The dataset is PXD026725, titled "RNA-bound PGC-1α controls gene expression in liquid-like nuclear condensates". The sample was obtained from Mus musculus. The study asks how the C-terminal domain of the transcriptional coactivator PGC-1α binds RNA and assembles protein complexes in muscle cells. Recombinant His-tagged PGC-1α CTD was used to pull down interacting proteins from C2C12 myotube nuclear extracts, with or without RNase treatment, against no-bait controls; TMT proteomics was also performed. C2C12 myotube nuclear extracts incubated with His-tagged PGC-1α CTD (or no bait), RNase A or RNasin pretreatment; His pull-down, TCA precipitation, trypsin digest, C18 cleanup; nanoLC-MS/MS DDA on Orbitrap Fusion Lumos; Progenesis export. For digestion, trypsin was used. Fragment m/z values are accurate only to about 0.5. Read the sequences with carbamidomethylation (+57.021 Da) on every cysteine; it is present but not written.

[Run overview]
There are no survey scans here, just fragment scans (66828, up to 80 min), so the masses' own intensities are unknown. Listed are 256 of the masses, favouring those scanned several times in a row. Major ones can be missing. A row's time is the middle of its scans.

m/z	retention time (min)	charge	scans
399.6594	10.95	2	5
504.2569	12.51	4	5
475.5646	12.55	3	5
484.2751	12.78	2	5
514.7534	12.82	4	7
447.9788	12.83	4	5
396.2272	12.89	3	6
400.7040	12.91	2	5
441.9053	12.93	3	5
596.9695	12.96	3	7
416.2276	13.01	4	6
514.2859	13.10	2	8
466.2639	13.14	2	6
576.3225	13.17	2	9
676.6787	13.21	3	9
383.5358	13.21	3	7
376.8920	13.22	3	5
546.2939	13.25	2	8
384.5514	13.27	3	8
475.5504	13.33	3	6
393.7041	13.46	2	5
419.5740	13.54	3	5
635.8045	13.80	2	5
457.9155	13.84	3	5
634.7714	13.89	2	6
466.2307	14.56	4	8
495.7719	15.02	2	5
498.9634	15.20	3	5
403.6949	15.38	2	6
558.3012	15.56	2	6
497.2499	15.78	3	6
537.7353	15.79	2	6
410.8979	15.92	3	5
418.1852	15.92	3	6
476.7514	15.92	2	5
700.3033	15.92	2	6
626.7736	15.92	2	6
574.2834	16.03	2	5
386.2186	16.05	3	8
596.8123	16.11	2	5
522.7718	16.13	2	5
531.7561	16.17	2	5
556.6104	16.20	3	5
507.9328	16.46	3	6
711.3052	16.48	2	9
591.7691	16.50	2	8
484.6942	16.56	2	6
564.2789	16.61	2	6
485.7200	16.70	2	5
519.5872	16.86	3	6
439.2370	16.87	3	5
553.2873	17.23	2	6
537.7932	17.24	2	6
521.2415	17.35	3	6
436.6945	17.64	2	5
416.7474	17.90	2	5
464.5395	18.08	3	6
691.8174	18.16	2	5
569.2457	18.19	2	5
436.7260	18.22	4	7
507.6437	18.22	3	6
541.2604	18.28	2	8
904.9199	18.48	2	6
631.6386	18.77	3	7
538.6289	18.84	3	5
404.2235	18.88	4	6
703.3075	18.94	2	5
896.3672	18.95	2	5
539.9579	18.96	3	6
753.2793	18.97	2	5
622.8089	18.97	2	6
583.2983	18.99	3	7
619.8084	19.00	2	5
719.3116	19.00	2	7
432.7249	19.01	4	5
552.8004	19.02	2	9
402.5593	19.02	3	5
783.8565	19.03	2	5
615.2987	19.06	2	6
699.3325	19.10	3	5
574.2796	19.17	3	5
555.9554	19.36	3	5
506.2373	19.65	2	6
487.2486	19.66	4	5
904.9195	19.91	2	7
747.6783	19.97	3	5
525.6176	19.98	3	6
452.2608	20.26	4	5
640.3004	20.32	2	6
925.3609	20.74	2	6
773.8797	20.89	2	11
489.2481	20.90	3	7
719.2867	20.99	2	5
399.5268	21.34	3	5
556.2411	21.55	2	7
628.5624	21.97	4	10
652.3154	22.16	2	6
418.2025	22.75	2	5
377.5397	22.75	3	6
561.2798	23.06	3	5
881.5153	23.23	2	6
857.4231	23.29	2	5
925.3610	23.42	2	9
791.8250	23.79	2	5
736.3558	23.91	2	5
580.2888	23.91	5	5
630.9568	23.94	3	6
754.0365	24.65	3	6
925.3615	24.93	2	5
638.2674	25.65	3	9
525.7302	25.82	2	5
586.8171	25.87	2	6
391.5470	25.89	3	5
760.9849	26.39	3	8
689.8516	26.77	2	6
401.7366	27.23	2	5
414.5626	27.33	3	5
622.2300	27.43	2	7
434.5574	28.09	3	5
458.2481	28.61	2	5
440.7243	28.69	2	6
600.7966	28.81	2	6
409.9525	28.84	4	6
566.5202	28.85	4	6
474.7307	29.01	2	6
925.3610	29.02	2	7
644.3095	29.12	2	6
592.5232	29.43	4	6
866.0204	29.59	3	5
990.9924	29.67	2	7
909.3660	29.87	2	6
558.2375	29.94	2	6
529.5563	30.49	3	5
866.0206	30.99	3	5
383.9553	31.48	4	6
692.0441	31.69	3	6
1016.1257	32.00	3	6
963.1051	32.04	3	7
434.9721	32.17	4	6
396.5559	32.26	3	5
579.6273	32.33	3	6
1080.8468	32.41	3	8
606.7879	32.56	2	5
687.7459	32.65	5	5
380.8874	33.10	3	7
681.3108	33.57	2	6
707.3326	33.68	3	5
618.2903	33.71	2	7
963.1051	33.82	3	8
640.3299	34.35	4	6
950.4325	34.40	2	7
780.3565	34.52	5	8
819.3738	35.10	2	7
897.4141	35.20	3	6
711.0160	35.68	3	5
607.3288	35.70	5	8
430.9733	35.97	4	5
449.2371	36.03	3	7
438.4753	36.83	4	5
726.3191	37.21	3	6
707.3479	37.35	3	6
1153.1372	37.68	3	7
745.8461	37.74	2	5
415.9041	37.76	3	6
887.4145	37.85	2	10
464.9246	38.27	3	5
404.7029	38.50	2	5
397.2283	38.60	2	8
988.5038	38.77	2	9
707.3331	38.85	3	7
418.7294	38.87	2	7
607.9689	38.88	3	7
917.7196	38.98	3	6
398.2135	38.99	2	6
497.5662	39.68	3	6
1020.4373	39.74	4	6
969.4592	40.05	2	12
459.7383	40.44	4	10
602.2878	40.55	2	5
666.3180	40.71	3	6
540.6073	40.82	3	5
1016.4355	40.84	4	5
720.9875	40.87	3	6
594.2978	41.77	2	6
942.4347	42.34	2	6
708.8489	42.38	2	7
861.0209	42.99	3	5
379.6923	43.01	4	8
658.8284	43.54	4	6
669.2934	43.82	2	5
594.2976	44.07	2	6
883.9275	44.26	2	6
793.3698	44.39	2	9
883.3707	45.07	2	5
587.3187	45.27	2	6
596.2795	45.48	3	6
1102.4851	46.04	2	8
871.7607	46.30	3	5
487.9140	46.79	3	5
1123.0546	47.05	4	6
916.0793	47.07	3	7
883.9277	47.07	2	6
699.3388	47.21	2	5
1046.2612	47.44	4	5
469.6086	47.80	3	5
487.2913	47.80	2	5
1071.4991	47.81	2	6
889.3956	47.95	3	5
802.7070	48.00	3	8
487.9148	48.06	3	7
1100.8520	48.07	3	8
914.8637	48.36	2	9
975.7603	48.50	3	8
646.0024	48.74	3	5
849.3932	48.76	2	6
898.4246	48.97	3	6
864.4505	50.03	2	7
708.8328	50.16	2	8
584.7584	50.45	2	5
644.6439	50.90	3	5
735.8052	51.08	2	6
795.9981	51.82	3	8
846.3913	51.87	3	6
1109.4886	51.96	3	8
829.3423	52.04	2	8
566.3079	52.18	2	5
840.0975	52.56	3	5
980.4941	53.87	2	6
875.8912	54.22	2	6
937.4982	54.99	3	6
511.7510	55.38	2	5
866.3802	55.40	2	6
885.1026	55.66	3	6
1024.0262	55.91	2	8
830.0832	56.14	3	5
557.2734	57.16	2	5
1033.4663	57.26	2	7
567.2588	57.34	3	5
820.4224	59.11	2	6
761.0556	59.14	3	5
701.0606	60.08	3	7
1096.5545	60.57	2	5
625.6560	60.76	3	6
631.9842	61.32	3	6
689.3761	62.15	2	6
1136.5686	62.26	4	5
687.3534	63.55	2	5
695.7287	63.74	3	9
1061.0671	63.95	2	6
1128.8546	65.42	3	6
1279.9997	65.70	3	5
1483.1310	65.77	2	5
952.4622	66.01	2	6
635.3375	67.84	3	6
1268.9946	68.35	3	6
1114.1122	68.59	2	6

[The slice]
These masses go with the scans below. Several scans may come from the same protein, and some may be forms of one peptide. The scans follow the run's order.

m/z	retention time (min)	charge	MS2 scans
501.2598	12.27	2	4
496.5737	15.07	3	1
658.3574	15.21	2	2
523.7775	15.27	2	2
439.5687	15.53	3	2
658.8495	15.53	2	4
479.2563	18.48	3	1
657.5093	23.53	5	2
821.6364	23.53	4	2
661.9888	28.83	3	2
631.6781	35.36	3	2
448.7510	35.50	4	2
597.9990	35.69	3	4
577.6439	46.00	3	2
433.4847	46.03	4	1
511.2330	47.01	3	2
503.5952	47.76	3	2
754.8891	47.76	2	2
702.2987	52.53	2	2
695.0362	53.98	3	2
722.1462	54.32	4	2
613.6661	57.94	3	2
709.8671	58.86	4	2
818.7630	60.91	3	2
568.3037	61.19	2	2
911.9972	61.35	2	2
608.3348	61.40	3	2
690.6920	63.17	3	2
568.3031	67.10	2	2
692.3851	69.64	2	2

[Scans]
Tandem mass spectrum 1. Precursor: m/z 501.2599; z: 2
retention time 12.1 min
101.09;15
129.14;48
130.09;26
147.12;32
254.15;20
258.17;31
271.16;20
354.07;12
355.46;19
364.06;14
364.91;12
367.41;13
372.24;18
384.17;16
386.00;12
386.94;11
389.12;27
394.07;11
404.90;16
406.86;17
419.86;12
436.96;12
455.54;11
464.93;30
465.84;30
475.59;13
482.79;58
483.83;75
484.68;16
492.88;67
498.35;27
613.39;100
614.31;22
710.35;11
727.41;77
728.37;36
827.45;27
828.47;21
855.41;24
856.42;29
Ranked matches:
1. NRINDNQK (confidence 0.99)
Source protein: Troponin T, cardiac muscle (Tnnt2, P50752)
Explained peaks: 147.12: y1 +K, 389.12: y3 +NQ, 271.16: b2 +NR, 384.17: b3 +I, 498.35: b4 +N, 613.39: b5 +D, 727.41: b6 +N, 855.41: b7 +Q, 129.14: y1-H2O, 258.17: y2-NH3, 372.24: y3-NH3, 254.15: b2-NH3, 367.41: b3-NH3, 710.35: b6-NH3, 614.31: b5 13C, 728.37: b6 13C

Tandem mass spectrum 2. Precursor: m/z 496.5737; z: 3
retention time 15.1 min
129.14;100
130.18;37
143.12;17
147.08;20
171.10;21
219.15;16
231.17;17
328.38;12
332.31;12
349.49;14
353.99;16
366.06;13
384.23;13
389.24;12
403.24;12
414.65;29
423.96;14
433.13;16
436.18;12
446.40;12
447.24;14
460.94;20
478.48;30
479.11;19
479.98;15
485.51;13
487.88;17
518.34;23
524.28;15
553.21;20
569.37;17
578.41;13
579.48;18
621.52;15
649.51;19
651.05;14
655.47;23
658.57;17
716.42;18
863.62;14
Ranked matches:
1. DMHSAYKHADGKK (confidence 0.99)
Source protein: U1 small nuclear ribonucleoprotein 70 kDa (Snrnp70, Q62376)
Explained peaks: 147.08: y1 +K, 332.31: y3 +GK, 447.24: y4 +D, 518.34: y5 +A, 655.47: y6 +H, 328.38: y6^2+, 553.21: y10^2+, 621.52: y11^2+ +H, 384.23: b3 +DMH, 129.14: y1-H2O, 524.28: b5-H2O, 219.15: a2

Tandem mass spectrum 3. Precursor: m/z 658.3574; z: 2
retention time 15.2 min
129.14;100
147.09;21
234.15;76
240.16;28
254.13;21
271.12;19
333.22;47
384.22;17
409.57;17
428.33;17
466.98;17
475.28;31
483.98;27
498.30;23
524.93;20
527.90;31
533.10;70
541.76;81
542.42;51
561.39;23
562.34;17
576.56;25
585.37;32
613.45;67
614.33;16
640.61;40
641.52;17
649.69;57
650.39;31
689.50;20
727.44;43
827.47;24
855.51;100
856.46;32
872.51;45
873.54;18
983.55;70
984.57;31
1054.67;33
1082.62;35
Against scan 1, this peptide measures about 314.19 Da heavier. The peaks in common include scan 1's b2, b3, b4, b5, b6, b7 and y1.
Ranked matches:
1. NRINDNQKVSK (confidence 0.99)
Source protein: Troponin T, cardiac muscle (Tnnt2, P50752)
Explained peaks: 147.09: y1 +K, 234.15: y2 +S, 333.22: y3 +V, 466.98: y8^2+, 271.12: b2 +NR, 384.22: b3 +I, 498.30: b4 +N, 613.45: b5 +D, 727.44: b6 +N, 855.51: b7 +Q, 428.33: b7^2+, 983.55: b8 +K, 1082.62: b9 +V, 129.14: y1-H2O, 254.13: b2-NH3, 827.47: a7, 585.37: b10^2+ or a5, 649.69: parent-H2O^2+, 614.33: b5 13C, 856.46: b7 13C, 984.57: b8 13C

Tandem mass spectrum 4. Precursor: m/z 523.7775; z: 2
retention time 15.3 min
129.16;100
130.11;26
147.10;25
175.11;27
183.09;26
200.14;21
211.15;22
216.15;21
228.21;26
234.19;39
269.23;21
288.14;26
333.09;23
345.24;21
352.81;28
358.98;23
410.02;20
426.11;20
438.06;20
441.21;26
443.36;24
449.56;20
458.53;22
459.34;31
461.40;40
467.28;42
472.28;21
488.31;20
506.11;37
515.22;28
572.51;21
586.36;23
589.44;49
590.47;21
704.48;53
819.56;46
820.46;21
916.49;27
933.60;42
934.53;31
Compared with scan 3, the neutral mass is about 269.16 Da lighter. Shared peaks include scan 3's y1, y2 and y8^2+. Shifted by that mass: scan 3's b7 to 586.36 (b5 here).
Ranked matches:
1. INDN(deam)QKVSK (confidence 0.98)
Source protein: Troponin T, cardiac muscle (Tnnt2, P50752)
Explained peaks: 147.10: y1 +K, 234.19: y2 +S, 461.40: y4 +KV, 589.44: y5 +Q, 704.48: y6 +N(deam), 352.81: y6^2+, 819.56: y7 +D, 933.60: y8 +N, 467.28: y8^2+, 228.21: b2 +IN, 586.36: b5 +DN(deam)Q, 129.16: y1-H2O, 216.15: y2-H2O, 443.36: y4-H2O, 916.49: y8-NH3, 211.15: b2-NH3, 441.21: b4-NH3, 200.14: a2, 590.47: y5 13C, 820.46: y7 13C, 934.53: y8 13C

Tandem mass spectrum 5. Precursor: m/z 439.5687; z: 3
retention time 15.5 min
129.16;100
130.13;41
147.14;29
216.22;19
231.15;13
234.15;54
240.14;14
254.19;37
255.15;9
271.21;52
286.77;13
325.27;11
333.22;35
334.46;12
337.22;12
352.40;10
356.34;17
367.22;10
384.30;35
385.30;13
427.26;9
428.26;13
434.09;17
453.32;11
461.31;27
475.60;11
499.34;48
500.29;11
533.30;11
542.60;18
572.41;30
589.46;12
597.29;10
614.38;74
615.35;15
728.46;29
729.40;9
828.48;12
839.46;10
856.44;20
Against scan 3, the neutral mass is about 0.98 Da heavier. Shared peaks include that scan's b2, b3, y1, y2 and y3.
Ranked matches:
1. NRIN(deam)DNQKVSK (confidence 0.70)
2. N(deam)RINDNQKVSK (confidence 0.30)
The site of the modification is ambiguous.
Source protein: Troponin T, cardiac muscle (Tnnt2, P50752)
Explained peaks for the first candidate: 147.14: y1 +K, 234.15: y2 +S, 333.22: y3 +V, 461.31: y4 +K, 589.46: y5 +Q, 352.40: y6^2+ +N, 271.21: b2 +NR, 384.30: b3 +I, 499.34: b4 +N(deam), 614.38: b5 +D, 728.46: b6 +N, 856.44: b7 +Q, 542.60: b9^2+ +KV, 129.16: y1-H2O, 216.22: y2-H2O, 572.41: y5-NH3, 254.19: b2-NH3, 367.22: b3-NH3, 839.46: b7-NH3, 533.30: b9-H2O^2+, 500.29: b4 13C, 615.35: b5 13C, 729.40: b6 13C

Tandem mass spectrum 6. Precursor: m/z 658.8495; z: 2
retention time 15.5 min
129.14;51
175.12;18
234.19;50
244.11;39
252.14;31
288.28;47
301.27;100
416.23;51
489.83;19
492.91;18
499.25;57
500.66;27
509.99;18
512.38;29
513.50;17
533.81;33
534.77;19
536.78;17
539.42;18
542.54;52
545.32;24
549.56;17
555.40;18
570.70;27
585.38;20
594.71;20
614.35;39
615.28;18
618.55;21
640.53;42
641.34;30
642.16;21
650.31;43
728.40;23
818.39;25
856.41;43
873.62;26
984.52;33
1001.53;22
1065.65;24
Ranked matches:
1. NRIN(deam)DNQKVSK (confidence 0.70)
2. N(deam)RINDNQKVSK (confidence 0.25)
The site of the modification is ambiguous.
Source protein: Troponin T, cardiac muscle (Tnnt2, P50752)
Explained peaks for the first candidate: 234.19: y2 +SK, 818.39: y7, 499.25: b4, 614.35: b5 +D, 728.40: b6 +N, 856.41: b7 +Q, 984.52: b8 +K, 492.91: b8^2+, 542.54: b9^2+ +V, 129.14: y1-H2O, 1065.65: b9-H2O, 650.31: parent-H2O^2+, 615.28: b5 13C

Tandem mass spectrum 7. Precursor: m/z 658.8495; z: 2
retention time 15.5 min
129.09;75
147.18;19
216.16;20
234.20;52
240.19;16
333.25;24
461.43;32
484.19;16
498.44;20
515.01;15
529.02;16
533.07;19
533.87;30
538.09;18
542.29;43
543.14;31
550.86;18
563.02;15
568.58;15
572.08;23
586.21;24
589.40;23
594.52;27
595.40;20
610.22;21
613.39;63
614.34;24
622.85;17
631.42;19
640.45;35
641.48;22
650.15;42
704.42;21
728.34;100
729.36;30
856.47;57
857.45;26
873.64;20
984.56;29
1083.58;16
Against scan 3, this peptide measures about 0.98 Da heavier. Recurring here: that scan's b4, b5, y1, y2 and y3.
Ranked matches:
1. NRINDN(deam)QKVSK (confidence 0.98)
Source protein: Troponin T, cardiac muscle (Tnnt2, P50752)
Explained peaks: 147.18: y1 +K, 234.20: y2 +S, 333.25: y3 +V, 461.43: y4 +K, 589.40: y5 +Q, 704.42: y6 +N(deam), 498.44: b4, 613.39: b5 +D, 728.34: b6 +N(deam), 856.47: b7 +Q, 984.56: b8 +K, 1083.58: b9 +V, 542.29: b9^2+, 129.09: y1-H2O, 216.16: y2-H2O, 515.01: y9-H2O^2+, 650.15: parent-H2O^2+, 614.34: b5 13C, 729.36: b6 13C, 857.45: b7 13C

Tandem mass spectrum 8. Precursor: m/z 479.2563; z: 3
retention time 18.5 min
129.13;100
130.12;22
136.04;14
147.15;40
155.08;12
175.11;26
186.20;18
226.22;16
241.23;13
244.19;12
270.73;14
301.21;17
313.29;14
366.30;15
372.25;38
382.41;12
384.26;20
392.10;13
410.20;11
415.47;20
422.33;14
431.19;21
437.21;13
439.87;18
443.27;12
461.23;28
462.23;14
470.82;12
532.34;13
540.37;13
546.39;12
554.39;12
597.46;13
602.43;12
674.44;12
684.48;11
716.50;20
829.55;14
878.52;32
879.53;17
Ranked matches:
1. SSPSKAPPSGPAPAGK (confidence 0.99)
Source protein: Coiled-coil and C2 domain-containing protein 1A (Cc2d1a, Q8K1A6)
Explained peaks: 147.15: y1 +K, 372.25: y4 +PAG, 443.27: y5 +A, 540.37: y6 +P, 597.46: y7 +G, 684.48: y8 +S, 878.52: y10 +PP, 175.11: b2 +SS, 129.13: y1-H2O, 186.20: y2-H2O, 244.19: a3 or b5^2+, 270.73: y6^2+ or b6-H2O^2+, 439.87: y10^2+ or b10-H2O^2+, 879.53: y10 13C

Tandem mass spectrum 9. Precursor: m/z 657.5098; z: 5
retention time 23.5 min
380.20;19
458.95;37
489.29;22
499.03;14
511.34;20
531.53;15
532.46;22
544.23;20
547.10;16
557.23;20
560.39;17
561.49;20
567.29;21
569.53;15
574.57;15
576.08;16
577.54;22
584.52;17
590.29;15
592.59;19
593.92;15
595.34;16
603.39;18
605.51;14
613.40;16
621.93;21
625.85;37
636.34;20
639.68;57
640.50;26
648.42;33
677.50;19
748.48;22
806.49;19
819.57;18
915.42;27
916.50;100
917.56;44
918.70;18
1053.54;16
Ranked matches:
1. LANHDEGSDDEEEETPKKQNTPAASTTQLK (confidence 0.90)
Source protein: Coiled-coil and C2 domain-containing protein 1A (Cc2d1a, Q8K1A6)
Explained peaks: 489.29: y4, 590.29: y5 +T, 677.50: y6 +S, 748.48: y7 +A, 819.57: y8 +A, 916.50: y9 +P, 458.95: y9^2+, 592.59: b11^2+, 806.49: b8-H2O, 917.56: y9 13C

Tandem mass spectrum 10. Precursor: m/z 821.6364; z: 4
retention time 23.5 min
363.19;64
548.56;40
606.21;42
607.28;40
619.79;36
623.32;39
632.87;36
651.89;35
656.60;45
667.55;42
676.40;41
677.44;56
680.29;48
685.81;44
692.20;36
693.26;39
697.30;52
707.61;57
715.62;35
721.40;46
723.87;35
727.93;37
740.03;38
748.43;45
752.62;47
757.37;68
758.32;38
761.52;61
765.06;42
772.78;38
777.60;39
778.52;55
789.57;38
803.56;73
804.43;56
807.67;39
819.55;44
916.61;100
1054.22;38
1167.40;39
The same neutral mass as scan 9, in a different charge state and at about the same time. Shared peaks include scan 9's y6, y7, y8 and y9.
Ranked matches:
1. LANHDEGSDDEEEETPKKQNTPAASTTQLK (confidence 0.90)
Source protein: Coiled-coil and C2 domain-containing protein 1A (Cc2d1a, Q8K1A6)
Explained peaks: 677.44: y6, 748.43: y7 +A, 819.55: y8 +A, 916.61: y9 +P, 680.29: b6, 721.40: b13^2+

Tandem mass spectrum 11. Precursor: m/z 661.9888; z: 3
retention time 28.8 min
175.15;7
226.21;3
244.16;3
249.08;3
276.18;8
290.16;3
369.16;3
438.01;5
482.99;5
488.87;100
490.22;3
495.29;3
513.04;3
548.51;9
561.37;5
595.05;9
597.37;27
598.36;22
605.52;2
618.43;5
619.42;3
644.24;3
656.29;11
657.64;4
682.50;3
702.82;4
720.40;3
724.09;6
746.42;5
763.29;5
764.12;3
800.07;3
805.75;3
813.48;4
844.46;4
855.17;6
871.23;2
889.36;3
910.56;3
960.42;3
Ranked matches:
1. EFEDPRDAPPPTRAETR (confidence 0.90)
Source protein: U1 small nuclear ribonucleoprotein 70 kDa (Snrnp70, Q62376)
Explained peaks: 175.15: y1 +R, 276.18: y2 +T, 513.04: y9^2+, 548.51: y10^2+ +A, 488.87: y13^3+ +PRD, 889.36: b7, 960.42: b8 +A, 813.48: y7-NH3, 249.08: a2, 656.29: parent-H2O^3+

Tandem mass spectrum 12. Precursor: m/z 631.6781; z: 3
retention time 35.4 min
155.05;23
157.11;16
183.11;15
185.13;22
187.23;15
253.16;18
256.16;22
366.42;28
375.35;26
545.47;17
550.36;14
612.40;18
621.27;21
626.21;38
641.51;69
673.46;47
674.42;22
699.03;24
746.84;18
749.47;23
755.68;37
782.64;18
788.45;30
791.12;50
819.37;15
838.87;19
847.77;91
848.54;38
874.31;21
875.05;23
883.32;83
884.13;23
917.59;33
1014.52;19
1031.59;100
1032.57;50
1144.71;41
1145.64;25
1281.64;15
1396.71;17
Ranked matches:
1. KALAIDHLNEDQLREK (confidence 0.99)
Source protein: Troponin T, cardiac muscle (Tnnt2, P50752)
Explained peaks: 545.47: y4, 673.46: y5 +Q, 788.45: y6 +D, 917.59: y7 +E, 1031.59: y8 +N, 1144.71: y9 +L, 1281.64: y10 +H, 641.51: y10^2+, 1396.71: y11 +D, 699.03: y11^2+, 755.68: y12^2+ +I, 791.12: y13^2+ +A, 847.77: y14^2+ +L, 883.32: y15^2+ +A, 157.11: b3^2+ +KAL, 612.40: b6 +AID, 749.47: b7 +H, 375.35: b7^2+, 1014.52: y8-NH3, 183.11: b2-NH3, 366.42: b7-H2O^2+ or b4-H2O, 874.31: b15^2+ or y15-H2O^2+, 674.42: y5 13C, 1032.57: y8 13C, 1145.64: y9 13C

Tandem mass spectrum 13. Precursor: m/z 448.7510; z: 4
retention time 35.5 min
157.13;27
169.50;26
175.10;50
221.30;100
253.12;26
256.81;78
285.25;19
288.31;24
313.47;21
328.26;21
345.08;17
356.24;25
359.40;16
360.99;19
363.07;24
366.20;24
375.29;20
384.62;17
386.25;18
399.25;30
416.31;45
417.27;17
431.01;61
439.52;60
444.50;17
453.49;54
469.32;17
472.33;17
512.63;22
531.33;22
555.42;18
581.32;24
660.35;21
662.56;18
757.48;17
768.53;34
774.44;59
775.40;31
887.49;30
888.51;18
Ranked matches:
1. RKALAIDHLNEDQLR (confidence 0.99)
Source protein: Troponin T, cardiac muscle (Tnnt2, P50752)
Explained peaks: 175.10: y1 +R, 288.31: y2 +L, 416.31: y3 +Q, 531.33: y4 +D, 660.35: y5 +E, 774.44: y6 +N, 887.49: y7 +L, 662.56: y11^2+, 285.25: b2 +RK, 356.24: b3 +A, 469.32: b4 +L, 768.53: b7 +AID, 453.49: b8^2+ +H, 157.13: y1-H2O, 399.25: y3-NH3, 328.26: a3, 417.27: y3 13C, 775.40: y6 13C, 888.51: y7 13C

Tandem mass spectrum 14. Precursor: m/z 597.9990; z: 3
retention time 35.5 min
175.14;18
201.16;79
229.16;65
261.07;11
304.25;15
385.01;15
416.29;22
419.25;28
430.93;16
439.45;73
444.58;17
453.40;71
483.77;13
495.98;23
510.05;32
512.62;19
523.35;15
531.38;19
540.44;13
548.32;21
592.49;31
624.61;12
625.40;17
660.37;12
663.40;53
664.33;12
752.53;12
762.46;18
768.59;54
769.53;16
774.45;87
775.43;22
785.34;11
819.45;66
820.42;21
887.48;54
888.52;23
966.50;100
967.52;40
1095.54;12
Same neutral mass as scan 13, at another charge and at about the same time. The peaks in common include scan 13's b7, b8^2+, y1, y3, y4, y5, y6 and y7.
Ranked matches:
1. RKALAIDHLNEDQLR (confidence 0.99)
Source protein: Troponin T, cardiac muscle (Tnnt2, P50752)
Explained peaks: 175.14: y1 +R, 416.29: y3 +QL, 531.38: y4 +D, 660.37: y5 +E, 774.45: y6 +N, 887.48: y7 +L, 512.62: y8^2+ +H, 540.44: b5, 768.59: b7 +ID, 385.01: b7^2+, 453.40: b8^2+ +H, 510.05: b9^2+ +L, 523.35: b5-NH3, 444.58: y7^2+ or b8-H2O^2+, 769.53: b7 13C, 775.43: y6 13C, 888.52: y7 13C

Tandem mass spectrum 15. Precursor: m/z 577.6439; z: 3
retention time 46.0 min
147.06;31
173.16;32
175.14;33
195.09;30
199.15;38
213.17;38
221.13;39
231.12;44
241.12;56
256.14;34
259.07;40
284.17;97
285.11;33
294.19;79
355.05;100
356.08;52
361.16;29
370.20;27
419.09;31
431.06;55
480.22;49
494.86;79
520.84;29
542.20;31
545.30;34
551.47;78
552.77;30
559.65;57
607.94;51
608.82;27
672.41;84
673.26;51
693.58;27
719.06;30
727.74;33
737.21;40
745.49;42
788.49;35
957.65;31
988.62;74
Ranked matches:
1. EEEELISLKDRIEK (confidence 0.99)
Source protein: Troponin T, cardiac muscle (Tnnt2, P50752)
Explained peaks: 147.06: y1 +K, 195.09: y3^2+ +IE, 545.30: y4 +R, 788.49: y6 +KD, 988.62: y8 +SL, 494.86: y8^2+, 551.47: y9^2+ +I, 607.94: y10^2+ +L, 737.21: y12^2+ +EE, 259.07: b2 +EE, 370.20: b3-H2O, 231.12: a2

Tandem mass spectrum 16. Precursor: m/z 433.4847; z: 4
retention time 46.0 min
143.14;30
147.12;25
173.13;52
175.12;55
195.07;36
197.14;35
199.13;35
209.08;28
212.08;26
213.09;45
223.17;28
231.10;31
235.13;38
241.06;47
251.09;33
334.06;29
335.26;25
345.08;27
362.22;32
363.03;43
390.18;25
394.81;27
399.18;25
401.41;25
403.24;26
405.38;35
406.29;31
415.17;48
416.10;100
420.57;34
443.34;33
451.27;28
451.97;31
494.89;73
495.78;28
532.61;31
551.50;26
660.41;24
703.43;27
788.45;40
Same neutral mass as scan 15, at another charge and at about the same time. Recurring here: scan 15's y1, y6, y8^2+ and y9^2+.
Ranked matches:
1. EEEELISLKDRIEK (confidence 0.99)
Source protein: Troponin T, cardiac muscle (Tnnt2, P50752)
Explained peaks: 147.12: y1 +K, 660.41: y5, 788.45: y6 +K, 394.81: y6^2+, 451.27: y7^2+ +L, 494.89: y8^2+ +S, 551.50: y9^2+ +I, 416.10: b7^2+, 231.10: a2

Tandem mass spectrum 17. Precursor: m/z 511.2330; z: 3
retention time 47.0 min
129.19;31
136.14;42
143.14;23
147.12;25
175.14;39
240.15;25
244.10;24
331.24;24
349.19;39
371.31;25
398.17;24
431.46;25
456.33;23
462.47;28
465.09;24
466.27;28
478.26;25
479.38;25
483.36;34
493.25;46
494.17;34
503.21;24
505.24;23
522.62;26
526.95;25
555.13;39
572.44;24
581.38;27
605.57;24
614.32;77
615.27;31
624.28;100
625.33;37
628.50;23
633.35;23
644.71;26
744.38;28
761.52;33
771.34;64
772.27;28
Ranked matches:
1. KEIQDFFDCSSR (confidence 0.99)
Source protein: Small ribosomal subunit protein mS37 (Chchd1, Q9CQA6)
Explained peaks: 175.14: y1 +R, 349.19: y3 +SS, 624.28: y5 +DC, 771.34: y6 +F, 581.38: y9^2+ +QDF, 371.31: b3 +KEI, 614.32: b5 +QD, 761.52: b6 +F, 331.24: y3-H2O, 572.44: y9-H2O^2+, 240.15: b2-H2O, 744.38: b6-NH3, 505.24: parent-H2O^3+, 615.27: b5 13C, 625.33: y5 13C, 772.27: y6 13C

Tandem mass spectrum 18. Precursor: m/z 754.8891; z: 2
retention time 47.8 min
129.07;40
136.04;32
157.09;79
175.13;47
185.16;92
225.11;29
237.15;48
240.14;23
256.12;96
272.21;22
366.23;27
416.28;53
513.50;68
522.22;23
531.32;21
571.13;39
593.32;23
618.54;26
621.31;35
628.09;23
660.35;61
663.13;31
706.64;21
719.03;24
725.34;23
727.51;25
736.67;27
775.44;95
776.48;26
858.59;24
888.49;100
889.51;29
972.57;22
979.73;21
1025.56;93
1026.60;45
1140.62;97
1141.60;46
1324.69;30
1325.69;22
Against scan 13, the neutral mass is about 283.21 Da lighter. Recurring here: that scan's y1, y3, y4 and y5.
Ranked matches:
1. ALAIDHLN(deam)EDQLR (confidence 0.99)
Source protein: Troponin T, cardiac muscle (Tnnt2, P50752)
Explained peaks: 175.13: y1 +R, 416.28: y3 +QL, 531.32: y4 +D, 660.35: y5 +E, 775.44: y6 +N(deam), 888.49: y7 +L, 1025.56: y8 +H, 513.50: y8^2+, 1140.62: y9 +D, 571.13: y9^2+, 1324.69: y11 +AI, 663.13: y11^2+, 185.16: b2 +AL, 256.12: b3 +A, 621.31: b6 +IDH, 618.54: y10-H2O^2+, 593.32: a6, 157.09: a2 or y1-H2O, 776.48: y6 13C, 889.51: y7 13C, 1026.60: y8 13C, 1141.60: y9 13C, 1325.69: y11 13C

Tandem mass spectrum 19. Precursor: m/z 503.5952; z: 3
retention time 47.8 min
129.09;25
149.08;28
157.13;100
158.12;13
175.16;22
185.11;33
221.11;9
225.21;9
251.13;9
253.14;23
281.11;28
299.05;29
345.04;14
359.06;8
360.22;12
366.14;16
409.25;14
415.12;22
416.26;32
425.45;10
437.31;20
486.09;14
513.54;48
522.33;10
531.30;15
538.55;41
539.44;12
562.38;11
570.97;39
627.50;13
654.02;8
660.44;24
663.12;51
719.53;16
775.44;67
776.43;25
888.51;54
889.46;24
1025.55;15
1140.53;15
Same neutral mass as scan 18, in a different charge state and at about the same time. The peaks in common include scan 18's y5, y6, y7, y8, y8^2+, y9, y9^2+ and y11^2+.
Ranked matches:
1. ALAIDHLN(deam)EDQLR (confidence 0.99)
Source protein: Troponin T, cardiac muscle (Tnnt2, P50752)
Explained peaks: 175.16: y1 +R, 416.26: y3 +QL, 531.30: y4 +D, 660.44: y5 +E, 775.44: y6 +N(deam), 888.51: y7 +L, 1025.55: y8 +H, 513.54: y8^2+, 1140.53: y9 +D, 570.97: y9^2+, 627.50: y10^2+ +I, 663.12: y11^2+ +A, 719.53: y12^2+ +L, 185.11: b2 +AL, 425.45: b8^2+, 654.02: y11-H2O^2+, 538.55: b10-H2O^2+, 157.13: a2 or y1-H2O, 776.43: y6 13C, 889.46: y7 13C

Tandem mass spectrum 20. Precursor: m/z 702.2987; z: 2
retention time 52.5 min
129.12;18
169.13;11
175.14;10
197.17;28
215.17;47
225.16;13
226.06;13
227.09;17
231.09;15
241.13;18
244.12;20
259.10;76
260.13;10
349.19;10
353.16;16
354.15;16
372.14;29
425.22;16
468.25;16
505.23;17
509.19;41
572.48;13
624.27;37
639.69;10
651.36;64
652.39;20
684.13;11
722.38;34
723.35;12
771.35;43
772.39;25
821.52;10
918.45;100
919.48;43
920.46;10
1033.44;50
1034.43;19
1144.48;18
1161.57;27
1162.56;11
Relative to scan 17, this peptide measures about 128.09 Da lighter. Recurring here: that scan's y1, y3, y5 and y6.
Ranked matches:
1. EIQDFFDCSSR (confidence 0.99)
Source protein: Small ribosomal subunit protein mS37 (Chchd1, Q9CQA6)
Explained peaks: 175.14: y1 +R, 349.19: y3 +SS, 509.19: y4 +C, 624.27: y5 +D, 771.35: y6 +F, 918.45: y7 +F, 1033.44: y8 +D, 1161.57: y9 +Q, 244.12: y2-H2O, 1144.48: y9-NH3, 572.48: y9-H2O^2+, 225.16: b2-H2O, 353.16: b3-H2O, 354.15: b3-NH3, 468.25: b4-H2O, 215.17: a2, 772.39: y6 13C, 919.48: y7 13C, 1034.43: y8 13C, 1162.56: y9 13C

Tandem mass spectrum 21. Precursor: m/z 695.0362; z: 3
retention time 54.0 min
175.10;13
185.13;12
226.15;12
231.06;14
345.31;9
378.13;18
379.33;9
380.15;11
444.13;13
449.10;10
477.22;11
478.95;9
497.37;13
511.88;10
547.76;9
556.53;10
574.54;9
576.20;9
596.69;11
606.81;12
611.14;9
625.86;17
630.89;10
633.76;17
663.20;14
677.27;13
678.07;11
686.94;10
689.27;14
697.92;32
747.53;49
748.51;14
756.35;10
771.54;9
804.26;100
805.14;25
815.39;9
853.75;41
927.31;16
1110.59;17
Ranked matches:
1. DDFVLVQRPGPGLSQEAVR (confidence 0.99)
Source protein: Coiled-coil and C2 domain-containing protein 1A (Cc2d1a, Q8K1A6)
Explained peaks: 175.10: y1 +R, 478.95: y9^2+, 1110.59: y11 +PG, 633.76: y12^2+ +R, 747.53: y14^2+ +VQ, 804.26: y15^2+ +L, 853.75: y16^2+ +V, 927.31: y17^2+ +F, 231.06: b2 +DD, 378.13: b3 +F, 477.22: b4 +V, 345.31: y3 or y6^2+, 697.92: y13^2+ or b13^2+

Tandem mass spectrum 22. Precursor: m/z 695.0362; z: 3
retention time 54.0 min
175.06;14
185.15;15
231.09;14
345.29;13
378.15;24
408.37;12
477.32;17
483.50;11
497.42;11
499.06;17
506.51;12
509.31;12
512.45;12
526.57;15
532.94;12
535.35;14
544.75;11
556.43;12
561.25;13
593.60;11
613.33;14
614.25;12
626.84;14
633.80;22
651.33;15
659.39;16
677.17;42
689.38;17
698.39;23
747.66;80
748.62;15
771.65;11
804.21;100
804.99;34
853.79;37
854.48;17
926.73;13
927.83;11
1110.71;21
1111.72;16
Same precursor as scan 21 and at about the same time. Recurring here: scan 21's b3, b4, y1, y11, y12^2+, y14^2+, y15^2+ and y16^2+.
Ranked matches:
1. DDFVLVQRPGPGLSQEAVR (confidence 0.99)
Source protein: Coiled-coil and C2 domain-containing protein 1A (Cc2d1a, Q8K1A6)
Explained peaks: 175.06: y1 +R, 345.29: y3 +AV, 1110.71: y11, 633.80: y12^2+ +R, 747.66: y14^2+ +VQ, 804.21: y15^2+ +L, 853.79: y16^2+ +V, 231.09: b2 +DD, 378.15: b3 +F, 477.32: b4 +V, 689.38: y6 or b6, 1111.72: y11 13C

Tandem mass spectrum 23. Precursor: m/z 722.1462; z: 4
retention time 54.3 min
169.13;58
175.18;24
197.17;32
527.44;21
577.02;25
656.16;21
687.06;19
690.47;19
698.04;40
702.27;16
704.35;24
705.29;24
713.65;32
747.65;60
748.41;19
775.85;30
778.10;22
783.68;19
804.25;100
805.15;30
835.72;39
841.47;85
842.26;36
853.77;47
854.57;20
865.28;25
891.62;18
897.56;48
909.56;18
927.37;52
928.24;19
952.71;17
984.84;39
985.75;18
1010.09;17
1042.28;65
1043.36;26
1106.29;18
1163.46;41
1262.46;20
Against scan 21, the neutral mass is about 802.47 Da heavier. Shared peaks include scan 21's y1, y14^2+, y15^2+, y16^2+ and y17^2+.
Ranked matches:
1. VPPAPVNKDDFVLVQRPGPGLSQEAVR (confidence 0.99)
Source protein: Coiled-coil and C2 domain-containing protein 1A (Cc2d1a, Q8K1A6)
Explained peaks: 175.18: y1 +R, 698.04: y13^2+, 747.65: y14^2+ +V, 804.25: y15^2+ +L, 853.77: y16^2+ +V, 927.37: y17^2+ +F, 984.84: y18^2+ +D, 1042.28: y19^2+ +D, 1106.29: y20^2+ +K, 1163.46: y21^2+ +N, 775.85: y21^3+, 897.56: y25^3+, 197.17: b2 +VP, 169.13: a2, 841.47: y23^3+ or y8-H2O, 1262.46: b24-H2O^2+ or b12-NH3

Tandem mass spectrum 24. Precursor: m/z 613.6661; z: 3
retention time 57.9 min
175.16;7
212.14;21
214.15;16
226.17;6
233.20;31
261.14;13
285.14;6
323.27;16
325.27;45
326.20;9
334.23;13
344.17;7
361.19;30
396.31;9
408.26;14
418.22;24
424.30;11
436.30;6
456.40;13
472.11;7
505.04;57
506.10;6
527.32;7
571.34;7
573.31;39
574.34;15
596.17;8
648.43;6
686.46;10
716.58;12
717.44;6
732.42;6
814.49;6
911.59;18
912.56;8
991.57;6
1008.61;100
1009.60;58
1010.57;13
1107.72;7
Ranked matches:
1. LFM(ox)PNLVPPKIPDGER (confidence 0.99)
Source protein: Troponin T, cardiac muscle (Tnnt2, P50752)
Explained peaks: 175.16: y1 +R, 361.19: y3 +GE, 573.31: y5 +PD, 686.46: y6 +I, 911.59: y8 +PK, 456.40: y8^2+, 1008.61: y9 +P, 505.04: y9^2+, 1107.72: y10 +V, 716.58: y13^2+ +PNL, 527.32: y14^3+ +M(ox), 261.14: b2 +LF, 408.26: b3 +M(ox), 732.42: b6 +PNL, 344.17: y3-NH3, 991.57: y9-NH3, 233.20: a2, 574.34: y5 13C, 912.56: y8 13C, 1009.60: y9 13C

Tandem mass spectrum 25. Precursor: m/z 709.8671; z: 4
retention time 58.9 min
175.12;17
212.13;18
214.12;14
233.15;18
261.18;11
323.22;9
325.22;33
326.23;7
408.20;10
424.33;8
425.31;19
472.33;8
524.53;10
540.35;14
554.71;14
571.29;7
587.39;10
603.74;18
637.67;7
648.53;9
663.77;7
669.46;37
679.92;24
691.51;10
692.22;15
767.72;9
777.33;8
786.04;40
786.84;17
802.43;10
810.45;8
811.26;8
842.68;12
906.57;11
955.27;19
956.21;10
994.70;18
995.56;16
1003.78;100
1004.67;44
Compared with scan 24, this peptide measures about 997.46 Da heavier. Recurring here: that scan's b2, b3 and y1. Shifted by that mass, divided by the ion's charge: that scan's y8^2+ to 955.27 (y16^2+ here), y9^2+ to 1003.78 (y17^2+ here).
Ranked matches:
1. LFM(ox)PNLVPPKIPDGERVDFDDIHR (confidence 0.99)
Source protein: Troponin T, cardiac muscle (Tnnt2, P50752)
Explained peaks: 175.12: y1 +R, 425.31: y3 +IH, 540.35: y4 +D, 802.43: y6 +FD, 679.92: y11^2+, 786.04: y13^2+ +PD, 524.53: y13^3+, 906.57: y15^2+ +KI, 955.27: y16^2+ +P, 1003.78: y17^2+ +P, 669.46: y17^3+, 810.45: y21^3+, 261.18: b2 +LF, 408.20: b3 +M(ox), 994.70: y17-H2O^2+, 233.15: a2, 842.68: y14^2+ or b22^3+

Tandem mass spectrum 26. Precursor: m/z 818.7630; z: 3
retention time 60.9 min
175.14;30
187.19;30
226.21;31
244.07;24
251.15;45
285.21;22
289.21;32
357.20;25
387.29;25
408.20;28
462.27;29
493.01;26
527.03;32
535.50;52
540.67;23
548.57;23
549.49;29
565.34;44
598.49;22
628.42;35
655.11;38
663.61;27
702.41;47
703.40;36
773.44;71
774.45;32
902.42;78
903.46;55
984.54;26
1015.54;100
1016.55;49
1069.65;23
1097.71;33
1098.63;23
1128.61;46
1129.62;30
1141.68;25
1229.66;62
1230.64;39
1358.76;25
Ranked matches:
1. RVEKDLNELQTLIEAHFENR (confidence 0.99)
Source protein: Troponin T, cardiac muscle (Tnnt2, P50752)
Explained peaks: 175.14: y1 +R, 289.21: y2 +N, 565.34: y4 +FE, 702.41: y5 +H, 773.44: y6 +A, 387.29: y6^2+, 902.42: y7 +E, 1015.54: y8 +I, 1128.61: y9 +L, 1229.66: y10 +T, 628.42: b5, 984.54: b8 +LNE, 493.01: b8^2+, 1097.71: b9 +L, 549.49: b9^2+, 655.11: b11-H2O^2+, 357.20: a3, 1069.65: a9, 774.45: y6 13C, 903.46: y7 13C, 1016.55: y8 13C, 1098.63: b9 13C, 1129.62: y9 13C, 1230.64: y10 13C

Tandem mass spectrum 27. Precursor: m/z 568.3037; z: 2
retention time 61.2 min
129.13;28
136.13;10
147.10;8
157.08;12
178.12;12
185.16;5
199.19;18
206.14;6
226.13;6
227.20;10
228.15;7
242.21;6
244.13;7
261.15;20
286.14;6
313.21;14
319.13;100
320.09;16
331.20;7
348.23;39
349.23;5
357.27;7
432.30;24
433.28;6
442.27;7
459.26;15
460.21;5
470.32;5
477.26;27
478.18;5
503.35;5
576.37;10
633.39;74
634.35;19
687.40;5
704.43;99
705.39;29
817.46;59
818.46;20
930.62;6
Ranked matches:
1. M(ox)GNITKRGSR (confidence 0.75)
2. KDIDSFVPSK (confidence 0.10)
The evidence is split between these peptides.
Source protein: Ankyrin repeat domain-containing protein 61 (Ankrd61, Q9CQM6), if the peptide is right
Explained peaks for the first candidate: 704.43: y6, 432.30: b4, 331.20: b6^2+ +TK, 157.08: y1-H2O, 244.13: y2-H2O, 687.40: y6-NH3, 633.39: a6, 319.13: b3 or y3, 817.46: y7 or b7, 433.28: b4 13C, 705.39: y6 13C

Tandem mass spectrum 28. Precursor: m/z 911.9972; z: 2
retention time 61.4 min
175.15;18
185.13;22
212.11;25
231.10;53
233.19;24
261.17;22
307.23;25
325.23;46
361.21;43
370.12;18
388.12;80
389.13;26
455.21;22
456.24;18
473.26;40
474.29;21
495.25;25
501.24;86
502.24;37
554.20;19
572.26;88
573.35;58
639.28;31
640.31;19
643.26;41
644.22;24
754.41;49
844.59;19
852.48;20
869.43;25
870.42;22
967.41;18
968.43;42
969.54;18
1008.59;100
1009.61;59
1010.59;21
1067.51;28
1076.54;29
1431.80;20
Compared with scan 24, the neutral mass is about 16.00 Da lighter. Recurring here: scan 24's b2, y1, y3 and y9.
Ranked matches:
1. LFMPNLVPPKIPDGER (confidence 0.99)
Source protein: Troponin T, cardiac muscle (Tnnt2, P50752)
Explained peaks: 175.15: y1 +R, 361.21: y3 +GE, 1008.59: y9, 554.20: y10^2+ +V, 1431.80: y13 +PNL, 261.17: b2 +LF, 233.19: a2

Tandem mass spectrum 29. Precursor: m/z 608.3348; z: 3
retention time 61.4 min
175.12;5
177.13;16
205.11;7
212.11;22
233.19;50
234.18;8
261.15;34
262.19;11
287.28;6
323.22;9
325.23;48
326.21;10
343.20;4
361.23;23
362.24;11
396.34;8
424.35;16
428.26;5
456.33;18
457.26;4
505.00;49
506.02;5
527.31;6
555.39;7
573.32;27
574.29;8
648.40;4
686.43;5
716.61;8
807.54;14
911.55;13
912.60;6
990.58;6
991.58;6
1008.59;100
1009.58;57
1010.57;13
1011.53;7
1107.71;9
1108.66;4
Same neutral mass as scan 28, at another charge and at about the same time. The peaks in common include scan 28's b2, y1, y3 and y9.
Ranked matches:
1. LFMPNLVPPKIPDGER (confidence 0.99)
Source protein: Troponin T, cardiac muscle (Tnnt2, P50752)
Explained peaks: 175.12: y1 +R, 361.23: y3 +GE, 573.32: y5 +PD, 686.43: y6 +I, 911.55: y8 +PK, 456.33: y8^2+, 1008.59: y9 +P, 505.00: y9^2+, 1107.71: y10 +V, 716.61: y13^2+ +PNL, 261.15: b2 +LF, 343.20: y3-H2O, 555.39: y5-H2O, 990.58: y9-H2O, 233.19: a2, 574.29: y5 13C, 1108.66: y10 13C

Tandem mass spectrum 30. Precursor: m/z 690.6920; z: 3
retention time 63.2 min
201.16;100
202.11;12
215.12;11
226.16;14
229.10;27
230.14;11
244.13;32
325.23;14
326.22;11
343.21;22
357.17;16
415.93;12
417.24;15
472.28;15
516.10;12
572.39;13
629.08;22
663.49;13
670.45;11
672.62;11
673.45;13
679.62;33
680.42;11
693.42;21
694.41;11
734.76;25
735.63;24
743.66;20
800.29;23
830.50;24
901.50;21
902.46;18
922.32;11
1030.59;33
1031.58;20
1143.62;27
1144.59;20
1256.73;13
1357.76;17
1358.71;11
Ranked matches:
1. DLNELQTLIEAHFENRK (confidence 0.99)
Source protein: Troponin T, cardiac muscle (Tnnt2, P50752)
Explained peaks: 417.24: y3 +NRK, 693.42: y5 +FE, 830.50: y6 +H, 415.93: y6^2+, 901.50: y7 +A, 1030.59: y8 +E, 516.10: y8^2+, 1143.62: y9 +I, 572.39: y9^2+, 1256.73: y10 +L, 629.08: y10^2+, 1357.76: y11 +T, 679.62: y11^2+, 743.66: y12^2+ +Q, 800.29: y13^2+ +L, 229.10: b2 +DL, 343.21: b3 +N, 472.28: b4 +E, 357.17: b6^2+ +LQ, 670.45: y11-H2O^2+, 325.23: b3-H2O, 201.16: a2, 694.41: y5 13C, 1031.58: y8 13C, 1144.59: y9 13C, 1358.71: y11 13C

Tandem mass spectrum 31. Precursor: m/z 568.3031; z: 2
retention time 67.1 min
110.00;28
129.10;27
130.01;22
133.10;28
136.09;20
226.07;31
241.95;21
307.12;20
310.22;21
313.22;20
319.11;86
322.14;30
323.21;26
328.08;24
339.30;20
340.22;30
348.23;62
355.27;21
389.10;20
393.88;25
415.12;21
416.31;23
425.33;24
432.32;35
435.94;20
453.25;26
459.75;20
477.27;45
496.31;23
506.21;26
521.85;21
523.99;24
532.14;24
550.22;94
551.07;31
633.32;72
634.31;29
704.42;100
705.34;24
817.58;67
Ranked matches:
1. M(ox)GNITKRGSR (confidence 0.90)
Source protein: Ankyrin repeat domain-containing protein 61 (Ankrd61, Q9CQM6)
Explained peaks: 704.42: y6, 817.58: y7 +I, 432.32: b4, 415.12: b4-NH3, 319.11: y3 or b3, 705.34: y6 13C

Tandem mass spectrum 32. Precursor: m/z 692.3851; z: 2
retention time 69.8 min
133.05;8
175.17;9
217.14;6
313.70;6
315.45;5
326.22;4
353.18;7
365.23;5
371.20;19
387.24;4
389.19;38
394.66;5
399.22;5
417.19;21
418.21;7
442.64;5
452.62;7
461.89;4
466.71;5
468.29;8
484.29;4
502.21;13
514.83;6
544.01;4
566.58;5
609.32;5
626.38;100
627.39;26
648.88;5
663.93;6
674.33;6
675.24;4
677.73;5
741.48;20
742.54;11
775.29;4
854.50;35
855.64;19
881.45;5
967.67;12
Ranked matches: no confident match

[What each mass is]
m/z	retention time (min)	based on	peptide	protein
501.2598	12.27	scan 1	NRINDNQK	Tnnt2
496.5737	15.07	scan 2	DMHSAYKHADGKK	Snrnp70
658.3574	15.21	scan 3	NRINDNQKVSK	Tnnt2
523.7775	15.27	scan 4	INDN(deam)QKVSK	Tnnt2
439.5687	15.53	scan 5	NRIN(deam)DNQKVSK (site uncertain)	Tnnt2
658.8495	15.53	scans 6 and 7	NRINDN(deam)QKVSK	Tnnt2
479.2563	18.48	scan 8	SSPSKAPPSGPAPAGK	Cc2d1a
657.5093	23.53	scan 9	LANHDEGSDDEEEETPKKQNTPAASTTQLK	Cc2d1a
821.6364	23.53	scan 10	LANHDEGSDDEEEETPKKQNTPAASTTQLK	Cc2d1a
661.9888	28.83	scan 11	EFEDPRDAPPPTRAETR	Snrnp70
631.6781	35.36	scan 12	KALAIDHLNEDQLREK	Tnnt2
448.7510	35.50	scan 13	RKALAIDHLNEDQLR	Tnnt2
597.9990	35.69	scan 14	RKALAIDHLNEDQLR	Tnnt2
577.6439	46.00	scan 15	EEEELISLKDRIEK	Tnnt2
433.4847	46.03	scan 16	EEEELISLKDRIEK	Tnnt2
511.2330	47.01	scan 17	KEIQDFFDCSSR	Chchd1
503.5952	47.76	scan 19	ALAIDHLN(deam)EDQLR	Tnnt2
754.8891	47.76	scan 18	ALAIDHLN(deam)EDQLR	Tnnt2
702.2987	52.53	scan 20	EIQDFFDCSSR	Chchd1
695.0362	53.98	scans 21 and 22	DDFVLVQRPGPGLSQEAVR	Cc2d1a
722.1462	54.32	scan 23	VPPAPVNKDDFVLVQRPGPGLSQEAVR	Cc2d1a
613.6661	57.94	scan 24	LFM(ox)PNLVPPKIPDGER	Tnnt2
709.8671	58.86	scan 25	LFM(ox)PNLVPPKIPDGERVDFDDIHR	Tnnt2
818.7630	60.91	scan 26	RVEKDLNELQTLIEAHFENR	Tnnt2
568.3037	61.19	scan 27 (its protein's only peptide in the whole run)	M(ox)GNITKRGSR (uncertain)	Ankrd61, if the peptide is right (rests on one peptide)
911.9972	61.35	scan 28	LFMPNLVPPKIPDGER	Tnnt2
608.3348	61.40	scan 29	LFMPNLVPPKIPDGER	Tnnt2
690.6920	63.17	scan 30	DLNELQTLIEAHFENRK	Tnnt2
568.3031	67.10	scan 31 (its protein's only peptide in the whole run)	M(ox)GNITKRGSR	Ankrd61 (rests on one peptide)
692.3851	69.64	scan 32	unknown	-

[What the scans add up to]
- Scans 1, 3, 4, 5, 6, 7, 12, 13, 14, 15, 16, 18, 19, 24, 25, 26, 28, 29 and 30: 11 peptides of Troponin T, cardiac muscle (Tnnt2, P50752). These scans cover residues 82-105, 107-127, 129-142, 229-245 and 279-289 of its 301 residues.
- Scans 2 and 11: 2 peptides of U1 small nuclear ribonucleoprotein 70 kDa (Snrnp70, Q62376). These scans cover residues 47-63 and 156-168 of its 448 residues.
- Scans 8, 9, 10, 21, 22 and 23: 4 peptides of Coiled-coil and C2 domain-containing protein 1A (Cc2d1a, Q8K1A6). These scans cover residues 428-473 and 541-567 of its 943 residues.
- Scans 17 and 20: 2 peptides of Small ribosomal subunit protein mS37 (Chchd1, Q9CQA6). These scans cover residues 68-79 of its 118 residues.